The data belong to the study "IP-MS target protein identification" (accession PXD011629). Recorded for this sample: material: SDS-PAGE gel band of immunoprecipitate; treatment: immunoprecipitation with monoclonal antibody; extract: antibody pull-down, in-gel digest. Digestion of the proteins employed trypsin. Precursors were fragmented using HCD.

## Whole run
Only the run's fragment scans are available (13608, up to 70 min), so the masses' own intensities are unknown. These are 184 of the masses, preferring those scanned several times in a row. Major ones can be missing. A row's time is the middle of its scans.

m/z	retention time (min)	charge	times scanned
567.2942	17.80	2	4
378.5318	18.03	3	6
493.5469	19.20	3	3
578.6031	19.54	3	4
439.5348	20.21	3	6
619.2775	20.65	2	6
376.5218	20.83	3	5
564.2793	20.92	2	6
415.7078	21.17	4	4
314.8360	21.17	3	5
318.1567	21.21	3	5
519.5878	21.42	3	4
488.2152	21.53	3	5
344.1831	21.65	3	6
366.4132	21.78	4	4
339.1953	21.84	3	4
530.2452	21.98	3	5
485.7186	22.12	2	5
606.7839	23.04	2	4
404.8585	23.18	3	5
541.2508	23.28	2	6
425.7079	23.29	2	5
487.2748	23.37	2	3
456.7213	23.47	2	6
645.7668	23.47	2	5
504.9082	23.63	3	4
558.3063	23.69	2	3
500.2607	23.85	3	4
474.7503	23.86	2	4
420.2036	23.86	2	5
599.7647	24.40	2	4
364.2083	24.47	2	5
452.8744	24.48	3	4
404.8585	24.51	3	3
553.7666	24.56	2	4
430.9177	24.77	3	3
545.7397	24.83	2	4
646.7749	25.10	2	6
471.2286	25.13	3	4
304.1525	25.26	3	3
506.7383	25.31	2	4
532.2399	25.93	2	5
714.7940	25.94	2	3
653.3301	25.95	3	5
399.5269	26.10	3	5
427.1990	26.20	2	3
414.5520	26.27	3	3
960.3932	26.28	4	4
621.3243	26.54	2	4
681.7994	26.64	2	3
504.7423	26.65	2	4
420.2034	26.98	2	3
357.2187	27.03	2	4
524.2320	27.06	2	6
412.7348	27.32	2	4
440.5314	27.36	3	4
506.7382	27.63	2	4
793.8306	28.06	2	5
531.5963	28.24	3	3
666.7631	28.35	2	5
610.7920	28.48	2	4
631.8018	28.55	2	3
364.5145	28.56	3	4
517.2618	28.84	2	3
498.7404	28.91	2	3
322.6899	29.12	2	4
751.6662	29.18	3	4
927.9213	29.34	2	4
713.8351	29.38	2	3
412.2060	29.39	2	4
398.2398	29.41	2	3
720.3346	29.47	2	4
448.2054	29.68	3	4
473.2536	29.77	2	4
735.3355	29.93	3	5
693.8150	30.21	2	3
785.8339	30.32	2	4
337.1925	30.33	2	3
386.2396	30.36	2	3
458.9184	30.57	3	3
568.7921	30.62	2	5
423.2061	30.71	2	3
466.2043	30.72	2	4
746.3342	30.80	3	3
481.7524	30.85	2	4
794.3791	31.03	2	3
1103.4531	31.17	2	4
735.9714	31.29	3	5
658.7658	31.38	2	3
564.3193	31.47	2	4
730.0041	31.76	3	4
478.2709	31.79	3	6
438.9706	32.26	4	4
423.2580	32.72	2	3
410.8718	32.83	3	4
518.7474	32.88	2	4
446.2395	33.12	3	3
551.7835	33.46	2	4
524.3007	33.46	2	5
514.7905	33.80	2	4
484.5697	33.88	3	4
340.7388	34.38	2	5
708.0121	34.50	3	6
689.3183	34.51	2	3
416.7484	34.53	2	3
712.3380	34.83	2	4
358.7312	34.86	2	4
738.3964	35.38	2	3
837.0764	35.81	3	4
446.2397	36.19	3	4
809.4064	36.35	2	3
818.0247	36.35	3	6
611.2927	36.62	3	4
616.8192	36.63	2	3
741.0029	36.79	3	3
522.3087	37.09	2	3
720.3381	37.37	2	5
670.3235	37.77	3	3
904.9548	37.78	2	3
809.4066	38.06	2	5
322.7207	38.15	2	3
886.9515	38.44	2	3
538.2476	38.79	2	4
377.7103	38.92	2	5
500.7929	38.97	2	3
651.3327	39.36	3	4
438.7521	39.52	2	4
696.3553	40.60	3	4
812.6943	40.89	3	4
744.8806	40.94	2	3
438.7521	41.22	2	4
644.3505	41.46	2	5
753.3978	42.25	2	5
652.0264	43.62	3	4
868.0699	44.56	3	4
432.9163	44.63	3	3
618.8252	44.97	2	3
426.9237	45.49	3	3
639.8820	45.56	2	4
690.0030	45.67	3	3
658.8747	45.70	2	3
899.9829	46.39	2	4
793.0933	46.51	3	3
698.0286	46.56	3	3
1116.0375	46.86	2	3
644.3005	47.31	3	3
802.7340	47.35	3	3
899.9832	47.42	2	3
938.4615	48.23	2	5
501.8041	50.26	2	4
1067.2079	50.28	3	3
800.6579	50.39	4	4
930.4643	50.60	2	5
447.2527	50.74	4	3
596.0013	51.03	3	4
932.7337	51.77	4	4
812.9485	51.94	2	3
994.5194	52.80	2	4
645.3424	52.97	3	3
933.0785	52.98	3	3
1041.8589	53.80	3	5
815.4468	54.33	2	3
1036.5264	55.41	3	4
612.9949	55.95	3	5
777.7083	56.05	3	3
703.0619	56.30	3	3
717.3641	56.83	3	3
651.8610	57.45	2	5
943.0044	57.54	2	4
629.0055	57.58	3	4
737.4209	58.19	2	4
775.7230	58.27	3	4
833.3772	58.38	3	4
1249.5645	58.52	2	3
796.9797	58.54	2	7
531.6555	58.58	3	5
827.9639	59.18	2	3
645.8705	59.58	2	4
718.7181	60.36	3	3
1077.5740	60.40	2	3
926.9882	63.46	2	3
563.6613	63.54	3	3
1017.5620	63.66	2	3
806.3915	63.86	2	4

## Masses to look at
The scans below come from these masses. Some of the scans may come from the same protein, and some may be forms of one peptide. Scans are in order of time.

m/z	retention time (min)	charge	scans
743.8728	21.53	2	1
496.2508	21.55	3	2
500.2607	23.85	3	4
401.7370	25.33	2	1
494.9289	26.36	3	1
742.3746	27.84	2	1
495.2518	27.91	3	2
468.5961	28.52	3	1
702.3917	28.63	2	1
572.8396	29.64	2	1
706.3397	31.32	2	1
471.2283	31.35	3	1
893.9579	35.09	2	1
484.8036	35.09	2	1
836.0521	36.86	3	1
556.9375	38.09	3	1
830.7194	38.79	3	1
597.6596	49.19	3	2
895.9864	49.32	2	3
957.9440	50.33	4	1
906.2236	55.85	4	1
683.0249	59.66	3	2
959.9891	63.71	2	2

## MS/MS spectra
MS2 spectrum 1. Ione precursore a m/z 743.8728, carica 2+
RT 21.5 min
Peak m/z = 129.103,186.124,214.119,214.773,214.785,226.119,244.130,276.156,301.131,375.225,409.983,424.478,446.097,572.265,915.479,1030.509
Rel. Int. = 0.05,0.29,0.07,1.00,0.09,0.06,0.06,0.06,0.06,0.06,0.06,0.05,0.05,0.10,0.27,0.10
Match: NVDKDPAKEDVEK
Assignment confidence: very likely
Fragment assignments: 186.12: a2 | 915.48: y8 | 572.27: b5 | 1030.51: y9 | 214.12: b2 | 375.23: y3 | 276.16: y2 | 129.10: y1-H2O

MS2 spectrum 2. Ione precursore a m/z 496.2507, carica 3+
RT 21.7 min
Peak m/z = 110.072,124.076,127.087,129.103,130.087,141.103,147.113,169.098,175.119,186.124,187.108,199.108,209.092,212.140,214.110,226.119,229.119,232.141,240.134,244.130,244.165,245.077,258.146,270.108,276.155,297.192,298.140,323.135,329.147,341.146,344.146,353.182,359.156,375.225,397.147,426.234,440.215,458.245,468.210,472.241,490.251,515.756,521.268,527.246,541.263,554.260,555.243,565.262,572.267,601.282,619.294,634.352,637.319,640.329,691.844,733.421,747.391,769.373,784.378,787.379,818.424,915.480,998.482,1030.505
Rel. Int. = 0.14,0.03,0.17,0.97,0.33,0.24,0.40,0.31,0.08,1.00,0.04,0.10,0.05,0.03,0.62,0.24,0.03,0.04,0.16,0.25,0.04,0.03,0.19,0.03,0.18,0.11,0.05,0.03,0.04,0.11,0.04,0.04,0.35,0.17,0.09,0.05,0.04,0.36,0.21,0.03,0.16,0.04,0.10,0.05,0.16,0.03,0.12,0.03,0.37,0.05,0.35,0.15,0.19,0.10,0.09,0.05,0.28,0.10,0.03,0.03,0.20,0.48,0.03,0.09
The same neutral mass as scan 1, at another charge and at about the same time. Shared peaks include scan 1's b5, y2, y3, y8 and y9.
Match: NVDKDPAKEDVEK
Assignment confidence: near certain
Fragment assignments: 186.12: a2 | 129.10: y1-H2O | 915.48: y8 | 147.11: y1 | 572.27: b5 | 458.25: y8++ | 359.16: DKD internal | 619.29: y5 | 130.09: y1-NH3 | 169.10: PA internal | 747.39: y6 | 244.13: DK internal | 141.10: PA-CO internal | 818.42: y7 | 637.32: y11++ | 258.15: y2-H2O | 276.16: y2 | 375.23: y3 | 490.25: y4 | 541.26: PAKED internal | 555.24: b5-NH3 | 297.19: PAK internal | 640.33: PAKEDV internal | 1030.51: y9 | 601.28: y5-H2O | 426.23: PAKE internal | 440.22: b4-NH3 | 329.15: b3 | 344.15: EDV internal | 515.76: y9++ | 472.24: y4-H2O | 554.26: b5-H2O | 245.08: ED internal | 229.12: VE internal

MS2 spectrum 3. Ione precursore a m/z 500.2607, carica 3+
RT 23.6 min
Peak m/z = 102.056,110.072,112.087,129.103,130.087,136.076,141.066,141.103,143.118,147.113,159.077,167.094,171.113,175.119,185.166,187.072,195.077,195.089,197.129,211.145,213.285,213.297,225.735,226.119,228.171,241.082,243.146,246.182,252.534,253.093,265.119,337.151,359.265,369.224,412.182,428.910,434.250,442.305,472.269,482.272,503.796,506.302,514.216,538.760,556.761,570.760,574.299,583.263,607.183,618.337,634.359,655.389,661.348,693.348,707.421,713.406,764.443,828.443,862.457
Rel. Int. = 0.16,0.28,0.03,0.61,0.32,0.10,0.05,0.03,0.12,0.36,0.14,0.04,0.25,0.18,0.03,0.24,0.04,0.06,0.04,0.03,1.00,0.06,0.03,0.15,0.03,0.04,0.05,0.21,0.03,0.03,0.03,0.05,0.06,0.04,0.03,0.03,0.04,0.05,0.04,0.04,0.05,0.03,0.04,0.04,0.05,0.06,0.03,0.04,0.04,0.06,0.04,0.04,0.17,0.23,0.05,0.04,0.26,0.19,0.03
Match: LGEENKGHQM[Oxidation]LVK
Assignment confidence: near certain
Fragment assignments: 129.10: y1-H2O | 147.11: y1 | 130.09: y1-NH3 | 110.07: immonium H | 764.44: y7-CH4SO | 171.11: b2 | 693.35: y12++ | 246.18: y2 | 828.44: y7 | 661.35: y12-CH4SO++ | 102.06: immonium E | 143.12: a2 | 570.76: b10++ | 359.27: y3 | 442.31: y4-CH4SO | 707.42: y6-CH4SO | 634.36: y5 | 506.30: y4 | 228.17: y2-H2O

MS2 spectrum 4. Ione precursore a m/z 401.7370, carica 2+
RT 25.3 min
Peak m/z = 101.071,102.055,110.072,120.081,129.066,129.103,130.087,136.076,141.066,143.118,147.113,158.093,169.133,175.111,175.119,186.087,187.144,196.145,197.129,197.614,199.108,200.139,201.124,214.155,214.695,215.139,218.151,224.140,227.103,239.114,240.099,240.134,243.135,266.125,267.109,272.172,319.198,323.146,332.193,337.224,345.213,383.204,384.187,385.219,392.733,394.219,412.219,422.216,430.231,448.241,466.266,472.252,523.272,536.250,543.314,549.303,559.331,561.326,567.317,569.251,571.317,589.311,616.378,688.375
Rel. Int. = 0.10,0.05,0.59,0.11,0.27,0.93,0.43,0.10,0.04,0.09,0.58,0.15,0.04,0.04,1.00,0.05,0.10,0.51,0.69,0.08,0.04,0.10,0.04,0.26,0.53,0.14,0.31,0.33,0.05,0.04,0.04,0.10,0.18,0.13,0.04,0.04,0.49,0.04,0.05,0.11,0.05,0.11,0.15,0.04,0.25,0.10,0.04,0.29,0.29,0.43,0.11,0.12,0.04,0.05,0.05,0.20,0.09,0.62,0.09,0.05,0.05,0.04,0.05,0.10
Match: QIIETAK
Assignment confidence: near certain
Fragment assignments: 129.10: y1-H2O | 561.33: y5 | 147.11: y1 | 319.20: y3 | 130.09: y1-NH3 | 448.24: y4 | 224.14: b2-H2O | 218.15: y2 | 430.23: y4-H2O | 214.16: a2 | 392.73: prec-H2O++ | 466.27: b4-H2O | 337.22: b3-H2O | 101.07: a1 | 200.14: y2-H2O | 567.32: b5-H2O | 102.06: immonium E | 543.31: y5-H2O | 201.12: y2-NH3

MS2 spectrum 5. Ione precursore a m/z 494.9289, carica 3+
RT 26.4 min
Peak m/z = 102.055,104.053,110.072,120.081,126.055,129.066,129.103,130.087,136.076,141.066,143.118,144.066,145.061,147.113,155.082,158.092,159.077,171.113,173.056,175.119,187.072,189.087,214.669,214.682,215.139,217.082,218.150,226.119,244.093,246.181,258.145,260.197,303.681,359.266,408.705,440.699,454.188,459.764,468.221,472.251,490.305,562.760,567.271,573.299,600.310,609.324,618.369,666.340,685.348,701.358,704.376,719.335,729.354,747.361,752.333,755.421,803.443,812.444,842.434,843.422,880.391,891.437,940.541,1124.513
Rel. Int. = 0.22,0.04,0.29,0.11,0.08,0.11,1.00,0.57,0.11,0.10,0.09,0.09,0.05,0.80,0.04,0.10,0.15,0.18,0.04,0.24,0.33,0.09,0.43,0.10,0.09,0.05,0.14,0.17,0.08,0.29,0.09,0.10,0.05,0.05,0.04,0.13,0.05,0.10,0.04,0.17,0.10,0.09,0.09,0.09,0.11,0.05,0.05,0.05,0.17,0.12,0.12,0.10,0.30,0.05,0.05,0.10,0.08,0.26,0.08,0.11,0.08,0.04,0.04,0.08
Relative to scan 3, this peptide measures about 16.00 Da lighter. Recurring here: scan 3's b2, y1, y2 and y3. Moved by the same mass, divided by the ion's charge: scan 3's b10++ to 562.76, y4 to 490.31, y5 to 618.37, y7 to 812.44, y12++ to 685.35.
Match: LGEENKGHQMLVK
Assignment confidence: near certain
Fragment assignments: 129.10: y1-H2O | 147.11: y1 | 130.09: y1-NH3 | 110.07: immonium H | 246.18: y2 | 812.44: y7 | 102.06: immonium E | 171.11: b2 | 685.35: y12++ | 490.31: y4 | 755.42: y6 | 562.76: b10++ | 143.12: a2 | 1124.51: b10 | 618.37: y5 | 359.27: y3 | 454.19: GHQM internal | 940.54: y8 | 104.05: immonium M

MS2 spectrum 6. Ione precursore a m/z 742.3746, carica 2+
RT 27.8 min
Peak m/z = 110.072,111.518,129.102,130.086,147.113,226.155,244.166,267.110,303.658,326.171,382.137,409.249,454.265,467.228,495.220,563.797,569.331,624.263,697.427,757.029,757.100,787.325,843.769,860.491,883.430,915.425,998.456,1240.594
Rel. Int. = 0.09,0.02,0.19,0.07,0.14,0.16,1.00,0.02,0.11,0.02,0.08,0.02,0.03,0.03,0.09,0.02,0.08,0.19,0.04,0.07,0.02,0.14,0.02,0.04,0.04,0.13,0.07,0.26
Match: LEDHEYKPLDPK
Assignment confidence: near certain
Fragment assignments: 244.17: y2 | 1240.59: b10 | 129.10: y1-H2O | 624.26: b5 | 226.16: y2-H2O | 787.33: b6 | 147.11: y1 | 915.43: b7 | 110.07: immonium H | 495.22: b4 | 569.33: y5 | 382.14: EDH internal | 130.09: y1-NH3 | 697.43: y6 | 860.49: y7 | 454.27: y4-H2O | 467.23: a4 | 563.80: y9++ | 326.17: PLD internal | 267.11: HE internal

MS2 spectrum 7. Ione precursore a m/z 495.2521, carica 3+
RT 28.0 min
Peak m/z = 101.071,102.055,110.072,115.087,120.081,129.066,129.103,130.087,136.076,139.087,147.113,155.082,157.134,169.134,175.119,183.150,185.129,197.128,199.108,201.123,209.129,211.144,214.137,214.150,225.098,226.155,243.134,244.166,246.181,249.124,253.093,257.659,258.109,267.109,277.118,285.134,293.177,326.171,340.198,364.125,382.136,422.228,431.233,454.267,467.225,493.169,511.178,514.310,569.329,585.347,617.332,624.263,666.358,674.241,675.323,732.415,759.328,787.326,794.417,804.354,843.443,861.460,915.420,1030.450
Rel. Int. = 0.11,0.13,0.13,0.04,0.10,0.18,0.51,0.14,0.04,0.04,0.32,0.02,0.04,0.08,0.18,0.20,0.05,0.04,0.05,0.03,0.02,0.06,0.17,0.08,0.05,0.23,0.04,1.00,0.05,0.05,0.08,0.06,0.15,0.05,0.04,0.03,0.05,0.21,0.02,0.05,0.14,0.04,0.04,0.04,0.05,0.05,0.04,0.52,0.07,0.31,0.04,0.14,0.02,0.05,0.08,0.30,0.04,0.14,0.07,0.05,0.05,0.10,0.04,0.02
Same neutral mass as scan 6, at another charge and at about the same time. Recurring here: that scan's b5, b6, b7, y1, y2 and y5.
Match: LEDHEYKPLDPK
Assignment confidence: near certain
Fragment assignments: 244.17: y2 | 129.10: y1-H2O | 147.11: y1 | 226.16: y2-H2O | 326.17: PLD internal | 382.14: EDH internal | 787.33: b6 | 624.26: b5 | 130.09: y1-NH3 | 110.07: immonium H | 102.06: immonium E | 569.33: y5 | 364.13: EDH-H2O internal | 136.08: immonium Y | 243.13: b2 | 511.18: EDHE internal | 454.27: y4-H2O | 759.33: a6 | 915.42: b7

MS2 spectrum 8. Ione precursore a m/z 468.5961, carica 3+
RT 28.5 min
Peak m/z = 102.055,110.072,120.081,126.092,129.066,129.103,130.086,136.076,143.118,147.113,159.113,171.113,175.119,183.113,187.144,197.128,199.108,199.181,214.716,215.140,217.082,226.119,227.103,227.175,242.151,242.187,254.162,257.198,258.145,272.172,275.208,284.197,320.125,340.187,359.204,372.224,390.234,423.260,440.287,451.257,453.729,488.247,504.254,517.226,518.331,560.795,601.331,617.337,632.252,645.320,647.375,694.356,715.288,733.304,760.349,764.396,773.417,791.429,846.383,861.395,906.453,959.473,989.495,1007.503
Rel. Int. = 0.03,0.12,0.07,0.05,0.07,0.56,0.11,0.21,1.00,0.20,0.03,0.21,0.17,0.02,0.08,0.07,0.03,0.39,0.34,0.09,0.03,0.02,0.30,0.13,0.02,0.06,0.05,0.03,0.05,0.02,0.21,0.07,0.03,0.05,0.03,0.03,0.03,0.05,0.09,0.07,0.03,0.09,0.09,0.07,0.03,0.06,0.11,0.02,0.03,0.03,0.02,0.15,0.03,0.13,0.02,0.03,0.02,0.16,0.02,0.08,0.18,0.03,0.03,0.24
Match: GILLTDGSEKDKK
Assignment confidence: near certain
Fragment assignments: 143.12: a2 | 129.10: y1-H2O | 1007.50: y9 | 275.21: y2 | 171.11: b2 | 147.11: y1 | 906.45: y8 | 791.43: y7 | 130.09: y1-NH3 | 504.25: y9++ | 284.20: b3 | 560.80: y10++ | 518.33: y4 | 989.50: y9-H2O | 372.22: y3-H2O | 390.23: y3 | 257.20: y2-H2O | 453.73: y8++ | 102.06: immonium E | 617.34: y11++ | 773.42: y7-H2O | 647.38: y5

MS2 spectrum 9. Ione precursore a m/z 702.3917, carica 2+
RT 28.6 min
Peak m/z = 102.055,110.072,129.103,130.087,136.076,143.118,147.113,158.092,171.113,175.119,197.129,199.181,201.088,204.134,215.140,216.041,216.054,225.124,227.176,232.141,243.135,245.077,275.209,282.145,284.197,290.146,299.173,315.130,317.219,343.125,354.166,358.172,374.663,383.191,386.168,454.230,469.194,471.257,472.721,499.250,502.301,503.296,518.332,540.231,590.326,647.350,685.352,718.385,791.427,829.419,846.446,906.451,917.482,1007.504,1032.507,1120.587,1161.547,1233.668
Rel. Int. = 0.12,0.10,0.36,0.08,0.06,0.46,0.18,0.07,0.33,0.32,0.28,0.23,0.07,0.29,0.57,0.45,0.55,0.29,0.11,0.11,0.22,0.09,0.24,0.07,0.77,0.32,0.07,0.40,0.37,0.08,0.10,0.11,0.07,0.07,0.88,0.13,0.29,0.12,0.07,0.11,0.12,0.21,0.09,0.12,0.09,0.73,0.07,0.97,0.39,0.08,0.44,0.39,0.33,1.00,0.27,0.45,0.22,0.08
Same neutral mass as scan 8, in a different charge state and at about the same time. The peaks in common include that scan's b2, b3, y1, y2, y4, y7, y8 and y9.
Match: GILLTDGSEKDKK
Assignment confidence: near certain
Fragment assignments: 1007.50: y9 | 284.20: b3 | 143.12: a2 | 1120.59: y10 | 791.43: y7 | 906.45: y8 | 129.10: y1-H2O | 171.11: b2 | 275.21: y2 | 147.11: y1 | 102.06: immonium E | 518.33: y4 | 130.09: y1-NH3 | 1233.67: y11

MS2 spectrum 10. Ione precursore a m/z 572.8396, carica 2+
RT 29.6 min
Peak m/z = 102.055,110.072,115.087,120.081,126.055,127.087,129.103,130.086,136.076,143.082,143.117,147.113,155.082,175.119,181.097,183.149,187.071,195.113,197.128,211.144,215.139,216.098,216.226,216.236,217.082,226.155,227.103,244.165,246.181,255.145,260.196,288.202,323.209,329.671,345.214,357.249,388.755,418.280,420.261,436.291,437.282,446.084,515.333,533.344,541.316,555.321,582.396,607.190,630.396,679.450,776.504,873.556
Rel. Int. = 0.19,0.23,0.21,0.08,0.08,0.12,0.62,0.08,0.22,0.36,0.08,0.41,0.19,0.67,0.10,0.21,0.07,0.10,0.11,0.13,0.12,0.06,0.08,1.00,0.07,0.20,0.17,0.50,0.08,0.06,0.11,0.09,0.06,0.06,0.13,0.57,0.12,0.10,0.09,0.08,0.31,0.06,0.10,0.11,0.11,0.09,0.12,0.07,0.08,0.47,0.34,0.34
Match: AAEPPPPKIPK
Assignment confidence: near certain
Fragment assignments: 129.10: y1-H2O | 357.25: y3 | 244.17: y2 | 679.45: y6 | 147.11: y1 | 143.08: b2 | 776.50: y7 | 873.56: y8 | 437.28: y8++ | 115.09: a2 | 226.16: y2-H2O | 102.06: immonium E | 388.76: y7++ | 582.40: y5 | 533.34: PPPKI internal | 420.26: PPPK internal | 130.09: y1-NH3 | 436.29: PPKI internal | 630.40: PPPPKI internal | 323.21: PPK internal

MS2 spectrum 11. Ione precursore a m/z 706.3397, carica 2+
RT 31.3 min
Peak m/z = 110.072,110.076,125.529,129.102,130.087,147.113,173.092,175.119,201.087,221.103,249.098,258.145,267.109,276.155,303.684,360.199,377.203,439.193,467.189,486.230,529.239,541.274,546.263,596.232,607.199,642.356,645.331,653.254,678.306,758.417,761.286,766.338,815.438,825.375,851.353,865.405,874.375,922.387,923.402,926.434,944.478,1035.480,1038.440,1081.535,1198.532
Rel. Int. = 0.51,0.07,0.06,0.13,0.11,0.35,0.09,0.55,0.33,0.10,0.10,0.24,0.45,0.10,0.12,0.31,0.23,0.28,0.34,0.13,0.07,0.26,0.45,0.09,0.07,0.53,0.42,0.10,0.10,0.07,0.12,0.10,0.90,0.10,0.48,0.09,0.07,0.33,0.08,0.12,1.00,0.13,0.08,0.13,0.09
Match: RDVDYSDALTEK
Assignment confidence: near certain
Fragment assignments: 851.35: b7 | 147.11: y1 | 922.39: b8 | 258.15: y2-H2O | 377.20: y3 | 129.10: y1-H2O | 1035.48: b9 | 486.23: b4 | 130.09: y1-NH3 | 276.16: y2

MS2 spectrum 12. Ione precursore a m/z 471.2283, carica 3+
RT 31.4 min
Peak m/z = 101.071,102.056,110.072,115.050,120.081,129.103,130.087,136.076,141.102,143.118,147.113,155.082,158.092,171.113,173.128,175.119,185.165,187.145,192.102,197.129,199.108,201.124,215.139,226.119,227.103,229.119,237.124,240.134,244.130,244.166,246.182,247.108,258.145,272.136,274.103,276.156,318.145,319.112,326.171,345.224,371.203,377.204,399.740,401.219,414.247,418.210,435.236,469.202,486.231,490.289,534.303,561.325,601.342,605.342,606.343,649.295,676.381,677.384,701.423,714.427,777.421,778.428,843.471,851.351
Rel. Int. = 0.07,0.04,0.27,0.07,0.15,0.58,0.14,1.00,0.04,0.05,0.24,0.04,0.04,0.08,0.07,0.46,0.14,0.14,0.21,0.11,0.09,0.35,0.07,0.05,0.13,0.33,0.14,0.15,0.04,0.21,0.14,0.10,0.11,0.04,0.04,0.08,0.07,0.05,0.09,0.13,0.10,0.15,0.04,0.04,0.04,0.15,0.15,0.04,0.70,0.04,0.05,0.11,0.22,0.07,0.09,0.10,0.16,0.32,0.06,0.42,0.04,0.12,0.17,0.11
The same neutral mass as scan 11, at another charge and at about the same time. The peaks in common include scan 11's b4, b7, y1, y2 and y3.
Match: RDVDYSDALTEK
Assignment confidence: near certain
Fragment assignments: 136.08: immonium Y | 486.23: b4 | 129.10: y1-H2O | 147.11: y1 | 377.20: y3 | 130.09: y1-NH3 | 258.15: y2-H2O | 851.35: b7 | 561.33: y5 | 649.30: b5 | 371.20: b3 | 276.16: y2 | 102.06: immonium E | 272.14: b2 | 274.10: SDA internal | 469.20: b4-NH3 | 490.29: y4

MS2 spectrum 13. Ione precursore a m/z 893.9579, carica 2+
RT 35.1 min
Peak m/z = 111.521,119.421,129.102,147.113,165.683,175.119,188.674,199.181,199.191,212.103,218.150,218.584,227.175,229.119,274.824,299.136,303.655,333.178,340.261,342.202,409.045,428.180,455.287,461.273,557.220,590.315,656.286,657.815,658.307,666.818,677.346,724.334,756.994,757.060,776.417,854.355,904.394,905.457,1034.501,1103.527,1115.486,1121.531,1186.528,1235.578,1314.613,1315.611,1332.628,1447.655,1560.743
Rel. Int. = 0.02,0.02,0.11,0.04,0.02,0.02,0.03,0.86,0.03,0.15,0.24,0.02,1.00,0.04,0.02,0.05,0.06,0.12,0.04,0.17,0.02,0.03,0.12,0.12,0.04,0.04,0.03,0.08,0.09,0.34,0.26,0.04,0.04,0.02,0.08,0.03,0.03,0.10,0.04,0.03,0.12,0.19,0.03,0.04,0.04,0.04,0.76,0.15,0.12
Match: ILLDPNSEEVSEKDAK
Assignment confidence: near certain
Fragment assignments: 227.18: b2 | 199.18: a2 | 1332.63: y12 | 666.82: y12++ | 677.35: y6 | 218.15: y2 | 1121.53: y10 | 342.20: LLD internal | 1447.66: y13 | 212.10: PN internal | 1560.74: y14 | 461.27: y4 | 333.18: y3 | 455.29: b4 | 129.10: y1-H2O | 905.46: y8 | 658.31: y12-NH3++ | 776.42: y7 | 657.82: y12-H2O++ | 299.14: PNS internal | 1235.58: y11 | 724.33: y13++ | 1315.61: y12-NH3 | 147.11: y1 | 1314.61: y12-H2O | 229.12: LD internal | 340.26: b3 | 590.32: y5 | 1034.50: y9 | 557.22: PNSEE internal | 656.29: PNSEEV internal | 1103.53: y10-H2O | 428.18: PNSE internal

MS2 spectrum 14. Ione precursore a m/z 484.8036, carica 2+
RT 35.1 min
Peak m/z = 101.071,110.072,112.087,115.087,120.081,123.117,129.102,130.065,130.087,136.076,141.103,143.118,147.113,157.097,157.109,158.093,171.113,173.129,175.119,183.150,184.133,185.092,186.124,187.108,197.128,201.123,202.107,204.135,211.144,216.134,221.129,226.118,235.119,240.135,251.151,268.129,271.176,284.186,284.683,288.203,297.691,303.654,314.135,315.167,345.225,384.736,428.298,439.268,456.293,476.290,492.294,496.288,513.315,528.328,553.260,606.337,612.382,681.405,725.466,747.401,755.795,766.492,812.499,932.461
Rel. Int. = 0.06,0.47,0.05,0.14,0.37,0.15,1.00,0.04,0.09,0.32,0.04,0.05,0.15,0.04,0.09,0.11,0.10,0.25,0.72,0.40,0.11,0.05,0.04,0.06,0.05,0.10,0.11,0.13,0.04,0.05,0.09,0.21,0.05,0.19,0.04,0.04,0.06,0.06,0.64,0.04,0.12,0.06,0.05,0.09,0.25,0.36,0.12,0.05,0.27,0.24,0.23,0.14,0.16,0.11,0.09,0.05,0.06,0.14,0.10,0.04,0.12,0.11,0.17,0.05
Match: RSLVPQLR
Assignment confidence: near certain
Fragment assignments: 175.12: y1 | 456.29: b4 | 476.29: prec-NH3++ | 812.50: y7 | 513.32: y4 | 681.41: b6 | 496.29: y4-NH3 | 428.30: a4 | 158.09: y1-NH3 | 725.47: y6 | 157.11: y1-H2O | 101.07: immonium Q | 612.38: y5 | 271.18: y2-NH3 | 439.27: b4-NH3 | 112.09: immonium R-NH3 | 288.20: y2

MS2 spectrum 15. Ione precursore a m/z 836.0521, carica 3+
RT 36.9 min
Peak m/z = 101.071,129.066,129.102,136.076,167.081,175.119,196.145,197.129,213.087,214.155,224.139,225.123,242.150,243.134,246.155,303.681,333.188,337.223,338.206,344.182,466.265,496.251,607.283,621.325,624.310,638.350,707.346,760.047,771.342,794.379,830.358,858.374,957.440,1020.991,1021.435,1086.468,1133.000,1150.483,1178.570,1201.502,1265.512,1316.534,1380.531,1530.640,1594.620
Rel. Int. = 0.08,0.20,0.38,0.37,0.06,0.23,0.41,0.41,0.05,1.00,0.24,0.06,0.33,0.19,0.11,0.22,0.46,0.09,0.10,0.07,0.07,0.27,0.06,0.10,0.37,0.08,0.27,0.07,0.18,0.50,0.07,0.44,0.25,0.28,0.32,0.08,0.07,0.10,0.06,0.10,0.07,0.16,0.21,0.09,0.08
Match: QIIETAKQDVDDEYSM[Oxidation]QYSAR
Assignment confidence: near certain
Fragment assignments: 214.16: a2 | 794.38: y7-CH4SO | 333.19: y3 | 858.37: y7 | 624.31: y5 | 136.08: immonium Y | 242.15: b2 | 1021.44: y8 | 496.25: y4 | 707.35: y6-CH4SO | 957.44: y8-CH4SO | 224.14: b2-H2O | 175.12: y1 | 1380.53: y11 | 243.13: IE internal | 771.34: y6 | 1316.53: y11-CH4SO | 246.16: y2 | 338.21: b3-NH3 | 1150.48: y9 | 1201.50: y10-CH4SO | 621.33: b11++ | 1530.64: y13-CH4SO | 337.22: b3-H2O | 638.35: b6-H2O | 1594.62: y13 | 101.07: a1 | 344.18: IET internal | 1133.00: y19++ | 1265.51: y10 | 466.27: b4-H2O | 607.28: y5-NH3 | 225.12: b2-NH3

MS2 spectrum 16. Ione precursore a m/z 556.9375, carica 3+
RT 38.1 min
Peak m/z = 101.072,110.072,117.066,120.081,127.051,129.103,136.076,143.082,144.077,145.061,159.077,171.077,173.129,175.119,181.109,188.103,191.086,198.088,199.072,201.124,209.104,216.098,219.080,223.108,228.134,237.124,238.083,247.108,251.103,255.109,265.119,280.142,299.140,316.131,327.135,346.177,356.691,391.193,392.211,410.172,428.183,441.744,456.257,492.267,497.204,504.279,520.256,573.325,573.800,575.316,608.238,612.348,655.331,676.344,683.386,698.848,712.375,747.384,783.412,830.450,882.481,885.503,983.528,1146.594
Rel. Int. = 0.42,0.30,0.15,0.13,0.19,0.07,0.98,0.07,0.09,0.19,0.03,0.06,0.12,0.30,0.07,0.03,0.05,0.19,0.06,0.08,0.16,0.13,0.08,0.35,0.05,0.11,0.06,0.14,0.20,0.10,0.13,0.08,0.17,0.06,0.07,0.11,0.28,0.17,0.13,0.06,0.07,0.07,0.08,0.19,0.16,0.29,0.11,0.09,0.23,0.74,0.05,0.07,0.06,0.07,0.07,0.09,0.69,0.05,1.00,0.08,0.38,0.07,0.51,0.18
Match: GSQSYYTVAHAISER
Assignment confidence: near certain
Fragment assignments: 783.41: y7 | 136.08: immonium Y | 575.32: y5 | 712.38: y6 | 983.53: y9 | 101.07: immonium Q | 882.48: y8 | 223.11: SY-CO internal | 175.12: y1 | 110.07: immonium H | 504.28: y4 | 356.69: y6++ | 573.80: y10++ | 251.10: SY internal | 145.06: b2 | 492.27: y9++ | 198.09: SQ-H2O internal | 127.05: b2-H2O | 1146.59: y10 | 391.19: y3 | 299.14: YY-CO internal | 209.10: AH internal | 117.07: a2 | 247.11: YT-H2O internal | 265.12: YT internal | 216.10: SQ internal | 392.21: y7++ | 173.13: TV-CO internal | 237.12: YT-CO internal | 255.11: b3-H2O | 698.85: y12++ | 201.12: TV internal | 280.14: AHA internal | 327.14: YY internal | 441.74: y8++ | 181.11: AH-CO internal | 428.18: YYT internal | 655.33: y11++ | 410.17: YYT-H2O internal | 188.10: SQ-CO internal

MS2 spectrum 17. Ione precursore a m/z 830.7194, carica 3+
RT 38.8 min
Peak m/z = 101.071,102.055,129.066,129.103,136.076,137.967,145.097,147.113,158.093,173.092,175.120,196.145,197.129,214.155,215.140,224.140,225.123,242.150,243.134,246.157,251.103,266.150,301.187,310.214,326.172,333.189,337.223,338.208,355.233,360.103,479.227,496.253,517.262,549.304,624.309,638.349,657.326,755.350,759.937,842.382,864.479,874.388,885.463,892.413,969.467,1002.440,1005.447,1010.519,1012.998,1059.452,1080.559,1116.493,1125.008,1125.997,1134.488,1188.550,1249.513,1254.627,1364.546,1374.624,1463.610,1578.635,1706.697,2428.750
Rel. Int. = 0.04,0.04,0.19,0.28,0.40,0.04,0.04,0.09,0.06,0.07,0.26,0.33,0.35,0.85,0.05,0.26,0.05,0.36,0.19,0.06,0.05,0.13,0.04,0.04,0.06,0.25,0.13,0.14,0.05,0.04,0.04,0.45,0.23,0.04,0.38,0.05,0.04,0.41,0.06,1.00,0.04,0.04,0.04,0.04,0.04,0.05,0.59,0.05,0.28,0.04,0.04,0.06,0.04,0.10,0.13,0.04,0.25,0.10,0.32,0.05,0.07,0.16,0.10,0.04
Against scan 15, this peptide measures about 16.00 Da lighter. Shared peaks include that scan's b2, y1, y2, y3, y4 and y5. Moved by the same mass: scan 15's y6 to 755.35, y7 to 842.38, y8 to 1005.45, y9 to 1134.49, y10 to 1249.51.
Match: QIIETAKQDVDDEYSMQYSAR
Assignment confidence: near certain
Fragment assignments: 842.38: y7 | 214.16: a2 | 1005.45: y8 | 496.25: y4 | 755.35: y6 | 136.08: immonium Y | 624.31: y5 | 242.15: b2 | 1364.55: y11 | 175.12: y1 | 224.14: b2-H2O | 333.19: y3 | 1249.51: y10 | 243.13: IE internal | 1578.64: y13 | 338.21: b3-NH3 | 337.22: b3-H2O | 1134.49: y9 | 1706.70: y14 | 1463.61: y12 | 173.09: TA internal | 158.09: y1-NH3 | 246.16: y2 | 355.23: b3 | 225.12: b2-NH3 | 251.10: YS internal | 1010.52: b9-NH3 | 215.14: IE-CO internal | 638.35: b6-H2O | 102.06: immonium E | 101.07: a1 | 145.10: TA-CO internal | 301.19: TAK internal | 479.23: y4-NH3 | 360.10: DDE internal | 1059.45: y18-H2O++ | 1125.01: y19++

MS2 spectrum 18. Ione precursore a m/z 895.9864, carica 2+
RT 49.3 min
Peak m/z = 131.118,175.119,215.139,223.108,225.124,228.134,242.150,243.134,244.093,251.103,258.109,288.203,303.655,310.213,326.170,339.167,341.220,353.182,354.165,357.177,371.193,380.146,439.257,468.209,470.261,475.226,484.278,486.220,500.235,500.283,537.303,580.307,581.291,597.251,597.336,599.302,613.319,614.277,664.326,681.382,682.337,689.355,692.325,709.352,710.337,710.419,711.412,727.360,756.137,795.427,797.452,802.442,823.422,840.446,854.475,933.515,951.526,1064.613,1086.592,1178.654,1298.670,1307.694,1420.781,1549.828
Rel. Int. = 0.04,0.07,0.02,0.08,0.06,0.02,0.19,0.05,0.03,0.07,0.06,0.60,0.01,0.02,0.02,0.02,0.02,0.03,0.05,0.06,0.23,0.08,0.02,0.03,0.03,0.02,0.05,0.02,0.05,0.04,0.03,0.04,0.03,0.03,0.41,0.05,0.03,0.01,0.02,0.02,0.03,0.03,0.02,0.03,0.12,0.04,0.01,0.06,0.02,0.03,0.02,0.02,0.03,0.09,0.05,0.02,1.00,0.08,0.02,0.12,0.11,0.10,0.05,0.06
Match: IQELENLPGSLPPDLR
Assignment confidence: near certain
Fragment assignments: 951.53: y9 | 288.20: y2 | 597.34: y5 | 371.19: b3 | 242.15: b2 | 1178.65: y11 | 710.34: b6-NH3 | 1307.69: y12 | 840.45: b7 | 1064.61: y10 | 175.12: y1 | 225.12: b2-NH3 | 258.11: QE internal | 357.18: LEN internal | 727.36: b6 | 1549.83: y14 | 354.17: b3-NH3 | 484.28: b4 | 854.48: y8 | 243.13: EL internal | 1420.78: y13 | 500.24: QELE internal | 710.42: y6 | 580.31: y5-NH3 | 500.28: y4 | 244.09: EN internal | 823.42: b7-NH3 | 470.26: LENL internal | 709.35: b6-H2O | 613.32: b5 | 353.18: b3-H2O | 933.52: y9-H2O | 228.13: NL internal | 486.22: ELEN internal | 797.45: y7 | 215.14: EL-CO internal | 339.17: LEN-H2O internal | 326.17: PDL internal

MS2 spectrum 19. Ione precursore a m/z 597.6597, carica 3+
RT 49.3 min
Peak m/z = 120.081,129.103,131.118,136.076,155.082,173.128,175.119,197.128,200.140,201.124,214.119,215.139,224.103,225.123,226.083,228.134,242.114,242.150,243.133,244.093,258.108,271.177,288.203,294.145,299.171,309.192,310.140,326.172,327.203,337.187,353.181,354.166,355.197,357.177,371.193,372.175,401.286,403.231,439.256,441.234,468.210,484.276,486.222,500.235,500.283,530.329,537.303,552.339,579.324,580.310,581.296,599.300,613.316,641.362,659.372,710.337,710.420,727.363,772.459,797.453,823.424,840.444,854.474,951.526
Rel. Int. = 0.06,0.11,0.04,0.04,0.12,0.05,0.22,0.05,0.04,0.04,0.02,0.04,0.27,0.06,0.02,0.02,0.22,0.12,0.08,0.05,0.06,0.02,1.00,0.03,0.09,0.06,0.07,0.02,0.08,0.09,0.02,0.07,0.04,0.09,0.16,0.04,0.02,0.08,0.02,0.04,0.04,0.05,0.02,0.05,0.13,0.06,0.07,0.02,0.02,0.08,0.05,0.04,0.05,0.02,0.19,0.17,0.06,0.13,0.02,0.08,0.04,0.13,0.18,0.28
Same neutral mass as scan 18, at another charge and at about the same time. Recurring here: that scan's b7, y1, y2, y4, y6, y7, y8 and y9.
Match: IQELENLPGSLPPDLR
Assignment confidence: near certain
Fragment assignments: 288.20: y2 | 951.53: y9 | 224.10: PGS-H2O internal | 175.12: y1 | 242.11: PGS internal | 854.47: y8 | 710.34: b6-NH3 | 371.19: b3 | 500.28: y4 | 727.36: b6 | 840.44: b7 | 242.15: b2 | 155.08: PG internal | 357.18: LEN internal | 299.17: y5++ | 797.45: y7 | 580.31: y5-NH3 | 403.23: y3 | 243.13: EL internal | 310.14: PPD internal | 354.17: b3-NH3 | 258.11: QE internal | 710.42: y6 | 225.12: b2-NH3 | 173.13: SL-CO internal | 244.09: EN internal | 484.28: b4 | 613.32: b5 | 500.24: QELE internal | 215.14: EL-CO internal | 355.20: LPGS internal | 200.14: NL-CO internal | 201.12: SL internal | 823.42: b7-NH3 | 372.18: ELE internal | 486.22: ELEN internal | 228.13: NL internal | 326.17: PDL internal | 271.18: y2-NH3 | 226.08: EN-H2O internal | 353.18: b3-H2O | 579.32: y5-H2O

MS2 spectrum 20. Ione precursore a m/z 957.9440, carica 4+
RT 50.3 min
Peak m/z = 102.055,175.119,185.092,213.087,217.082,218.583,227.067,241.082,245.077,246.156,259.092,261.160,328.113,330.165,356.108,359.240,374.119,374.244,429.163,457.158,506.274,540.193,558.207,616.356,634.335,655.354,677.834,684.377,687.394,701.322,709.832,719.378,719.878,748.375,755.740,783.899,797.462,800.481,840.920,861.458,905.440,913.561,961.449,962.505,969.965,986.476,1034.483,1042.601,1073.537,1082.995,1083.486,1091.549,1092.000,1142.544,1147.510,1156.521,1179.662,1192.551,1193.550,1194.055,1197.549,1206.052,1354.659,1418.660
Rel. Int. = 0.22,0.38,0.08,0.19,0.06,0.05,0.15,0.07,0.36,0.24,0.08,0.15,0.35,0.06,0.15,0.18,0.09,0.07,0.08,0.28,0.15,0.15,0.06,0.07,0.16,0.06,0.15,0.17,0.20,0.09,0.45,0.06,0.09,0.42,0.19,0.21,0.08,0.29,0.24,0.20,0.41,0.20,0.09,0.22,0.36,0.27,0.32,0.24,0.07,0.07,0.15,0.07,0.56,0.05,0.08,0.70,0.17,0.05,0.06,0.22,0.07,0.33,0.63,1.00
Match: RAFLQAILEHEEENEEEDEVPDDETLNQM[Oxidation]IAR
Assignment confidence: near certain
Fragment assignments: 1418.66: y12 | 1156.52: b19++ | 1354.66: y12-CH4SO | 1092.00: b18++ | 709.83: y12++ | 748.38: y6 | 905.44: b15++ | 175.12: y1 | 969.97: b16++ | 245.08: ED internal | 328.11: PDD internal | 1206.05: b20++ | 1034.48: b17++ | 800.48: b7 | 457.16: PDDE internal | 246.16: y2 | 840.92: b14++ | 1042.60: b9 | 962.51: y8 | 102.06: immonium E | 783.90: b13++ | 687.39: b6 | 861.46: y7 | 913.56: b8 | 213.09: PD internal | 359.24: y3 | 684.38: y6-CH4SO | 1179.66: b10 | 634.34: y5 | 506.27: y4 | 227.07: ED-H2O internal | 356.11: EED-H2O internal | 1083.49: b18-NH3++ | 261.16: FL internal | 677.83: y12-CH4SO++ | 374.12: EED internal | 961.45: b16-NH3++ | 719.88: b12++ isotope | 701.32: y12-NH3++ | 185.09: PD-CO internal | 797.46: y7-CH4SO | 259.09: EE internal | 1147.51: b19-H2O++ | 241.08: EE-H2O internal | 616.36: b5 | 1197.55: b20-NH3++ | 1091.55: y9 | 1073.54: y9-H2O | 1083.00: b18-H2O++ | 719.38: b12++ | 558.21: PDDET internal | 217.08: ED-CO internal

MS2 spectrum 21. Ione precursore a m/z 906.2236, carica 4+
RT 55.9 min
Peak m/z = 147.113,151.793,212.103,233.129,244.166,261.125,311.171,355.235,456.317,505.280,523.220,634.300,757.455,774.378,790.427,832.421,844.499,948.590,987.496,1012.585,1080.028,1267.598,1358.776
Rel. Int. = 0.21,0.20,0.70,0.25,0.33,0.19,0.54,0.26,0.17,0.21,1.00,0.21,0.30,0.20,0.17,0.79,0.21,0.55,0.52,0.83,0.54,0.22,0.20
Match: RQGPPHINHDDPSLVPNVPYFDLPAGLM[Oxidation]APLVK via the M+1 peak
Assignment confidence: toss-up
Fragment assignments: 523.22: PYFD internal | 1012.59: y10 | 832.42: b15++ | 948.59: y10-CH4SO | 311.17: VPN internal | 987.50: b18++ | 1267.60: b11 | 147.11: y1 | 634.30: b11++ | 844.50: y8 | 774.38: b14-NH3++ | 456.32: y4

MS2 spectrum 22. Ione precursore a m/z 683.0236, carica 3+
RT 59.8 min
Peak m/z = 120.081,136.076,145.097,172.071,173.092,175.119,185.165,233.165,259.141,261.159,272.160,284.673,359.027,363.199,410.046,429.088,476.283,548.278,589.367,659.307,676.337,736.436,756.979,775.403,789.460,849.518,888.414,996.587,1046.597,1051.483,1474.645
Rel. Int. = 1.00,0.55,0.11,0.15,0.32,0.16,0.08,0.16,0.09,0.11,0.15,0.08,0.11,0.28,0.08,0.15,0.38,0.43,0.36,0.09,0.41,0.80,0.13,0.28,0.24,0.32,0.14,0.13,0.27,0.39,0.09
Match: KFNEPGSQYFIFLLSTR
Assignment confidence: near certain
Fragment assignments: 120.08: immonium F | 736.44: y6 | 136.08: immonium Y | 1051.48: b9 | 476.28: y4 | 589.37: y5 | 849.52: y7 | 363.20: y3 | 175.12: y1 | 233.17: FI-CO internal | 888.41: b8 | 996.59: y8 | 261.16: FI internal | 259.14: b2-NH3

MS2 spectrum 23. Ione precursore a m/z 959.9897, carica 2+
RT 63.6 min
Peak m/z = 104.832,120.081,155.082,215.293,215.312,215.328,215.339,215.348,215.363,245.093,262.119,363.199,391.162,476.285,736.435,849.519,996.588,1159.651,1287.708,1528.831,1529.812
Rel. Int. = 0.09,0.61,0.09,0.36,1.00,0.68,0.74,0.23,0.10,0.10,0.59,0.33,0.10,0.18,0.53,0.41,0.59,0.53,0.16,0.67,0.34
Compared with scan 22, this peptide measures about 128.08 Da lighter. Shared peaks include that scan's y3, y4, y6, y7 and y8.
Match: FNEPGSQYFIFLLSTR
Assignment confidence: near certain
Fragment assignments: 120.08: immonium F | 262.12: b2 | 996.59: y8 | 736.44: y6 | 1159.65: y9 | 849.52: y7 | 363.20: y3 | 476.29: y4 | 1287.71: y10 | 245.09: b2-NH3 | 391.16: b3 | 155.08: PG internal

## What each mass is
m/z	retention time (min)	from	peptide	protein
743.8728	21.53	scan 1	NVDKDPAKEDVEK	SMARCA2
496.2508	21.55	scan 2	NVDKDPAKEDVEK	SMARCA2
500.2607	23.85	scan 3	LGEENKGHQM[Oxidation]LVK	CHERP
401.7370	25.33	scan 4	QIIETAK	SMARCA2
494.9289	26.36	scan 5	LGEENKGHQMLVK	CHERP
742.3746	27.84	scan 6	LEDHEYKPLDPK	CHERP
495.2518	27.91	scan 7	LEDHEYKPLDPK	CHERP
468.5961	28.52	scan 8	GILLTDGSEKDKK	SMARCA2
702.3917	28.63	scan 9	GILLTDGSEKDKK	SMARCA2
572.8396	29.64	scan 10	AAEPPPPKIPK	CCNK
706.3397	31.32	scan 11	RDVDYSDALTEK	SMARCA2
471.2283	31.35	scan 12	RDVDYSDALTEK	SMARCA2
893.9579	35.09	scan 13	ILLDPNSEEVSEKDAK	SMARCA2
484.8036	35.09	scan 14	RSLVPQLR	SMARCA2
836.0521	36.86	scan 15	QIIETAKQDVDDEYSM[Oxidation]QYSAR	SMARCA2
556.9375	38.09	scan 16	GSQSYYTVAHAISER	SMARCA2
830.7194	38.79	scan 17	QIIETAKQDVDDEYSMQYSAR	SMARCA2
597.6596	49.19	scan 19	IQELENLPGSLPPDLR	SMARCA2
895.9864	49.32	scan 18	IQELENLPGSLPPDLR	SMARCA2
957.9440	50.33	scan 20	RAFLQAILEHEEENEEEDEVPDDETLNQM[Oxidation]IAR	SMARCA2
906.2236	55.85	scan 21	RQGPPHINHDDPSLVPNVPYFDLPAGLM[Oxidation]APLVK via the M+1 peak (uncertain)	CHERP, if the peptide is right
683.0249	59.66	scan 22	KFNEPGSQYFIFLLSTR	SMARCA2
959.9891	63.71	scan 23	FNEPGSQYFIFLLSTR	SMARCA2

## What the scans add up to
- Scans 1, 2, 4, 8, 9, 11, 12, 13, 14, 15, 16, 17, 18, 19, 20, 22 and 23: 12 peptides of SWI/SNF-related matrix-associated actin-dependent regulator of chromatin subfamily A member 2 (SMARCA2, P51531, Homo sapiens). These scans cover residues 358-373, 660-711, 812-819, 985-997, 1111-1127, 1214-1245, 1312-1323 and 1351-1363 of its 1590 residues.
- Scans 3, 5, 6 and 7: 2 peptides of Calcium homeostasis endoplasmic reticulum protein (CHERP, Q8IWX8, Homo sapiens). These scans cover residues 661-672 and 839-851 of its 916 residues. Scan 21 may belong here too.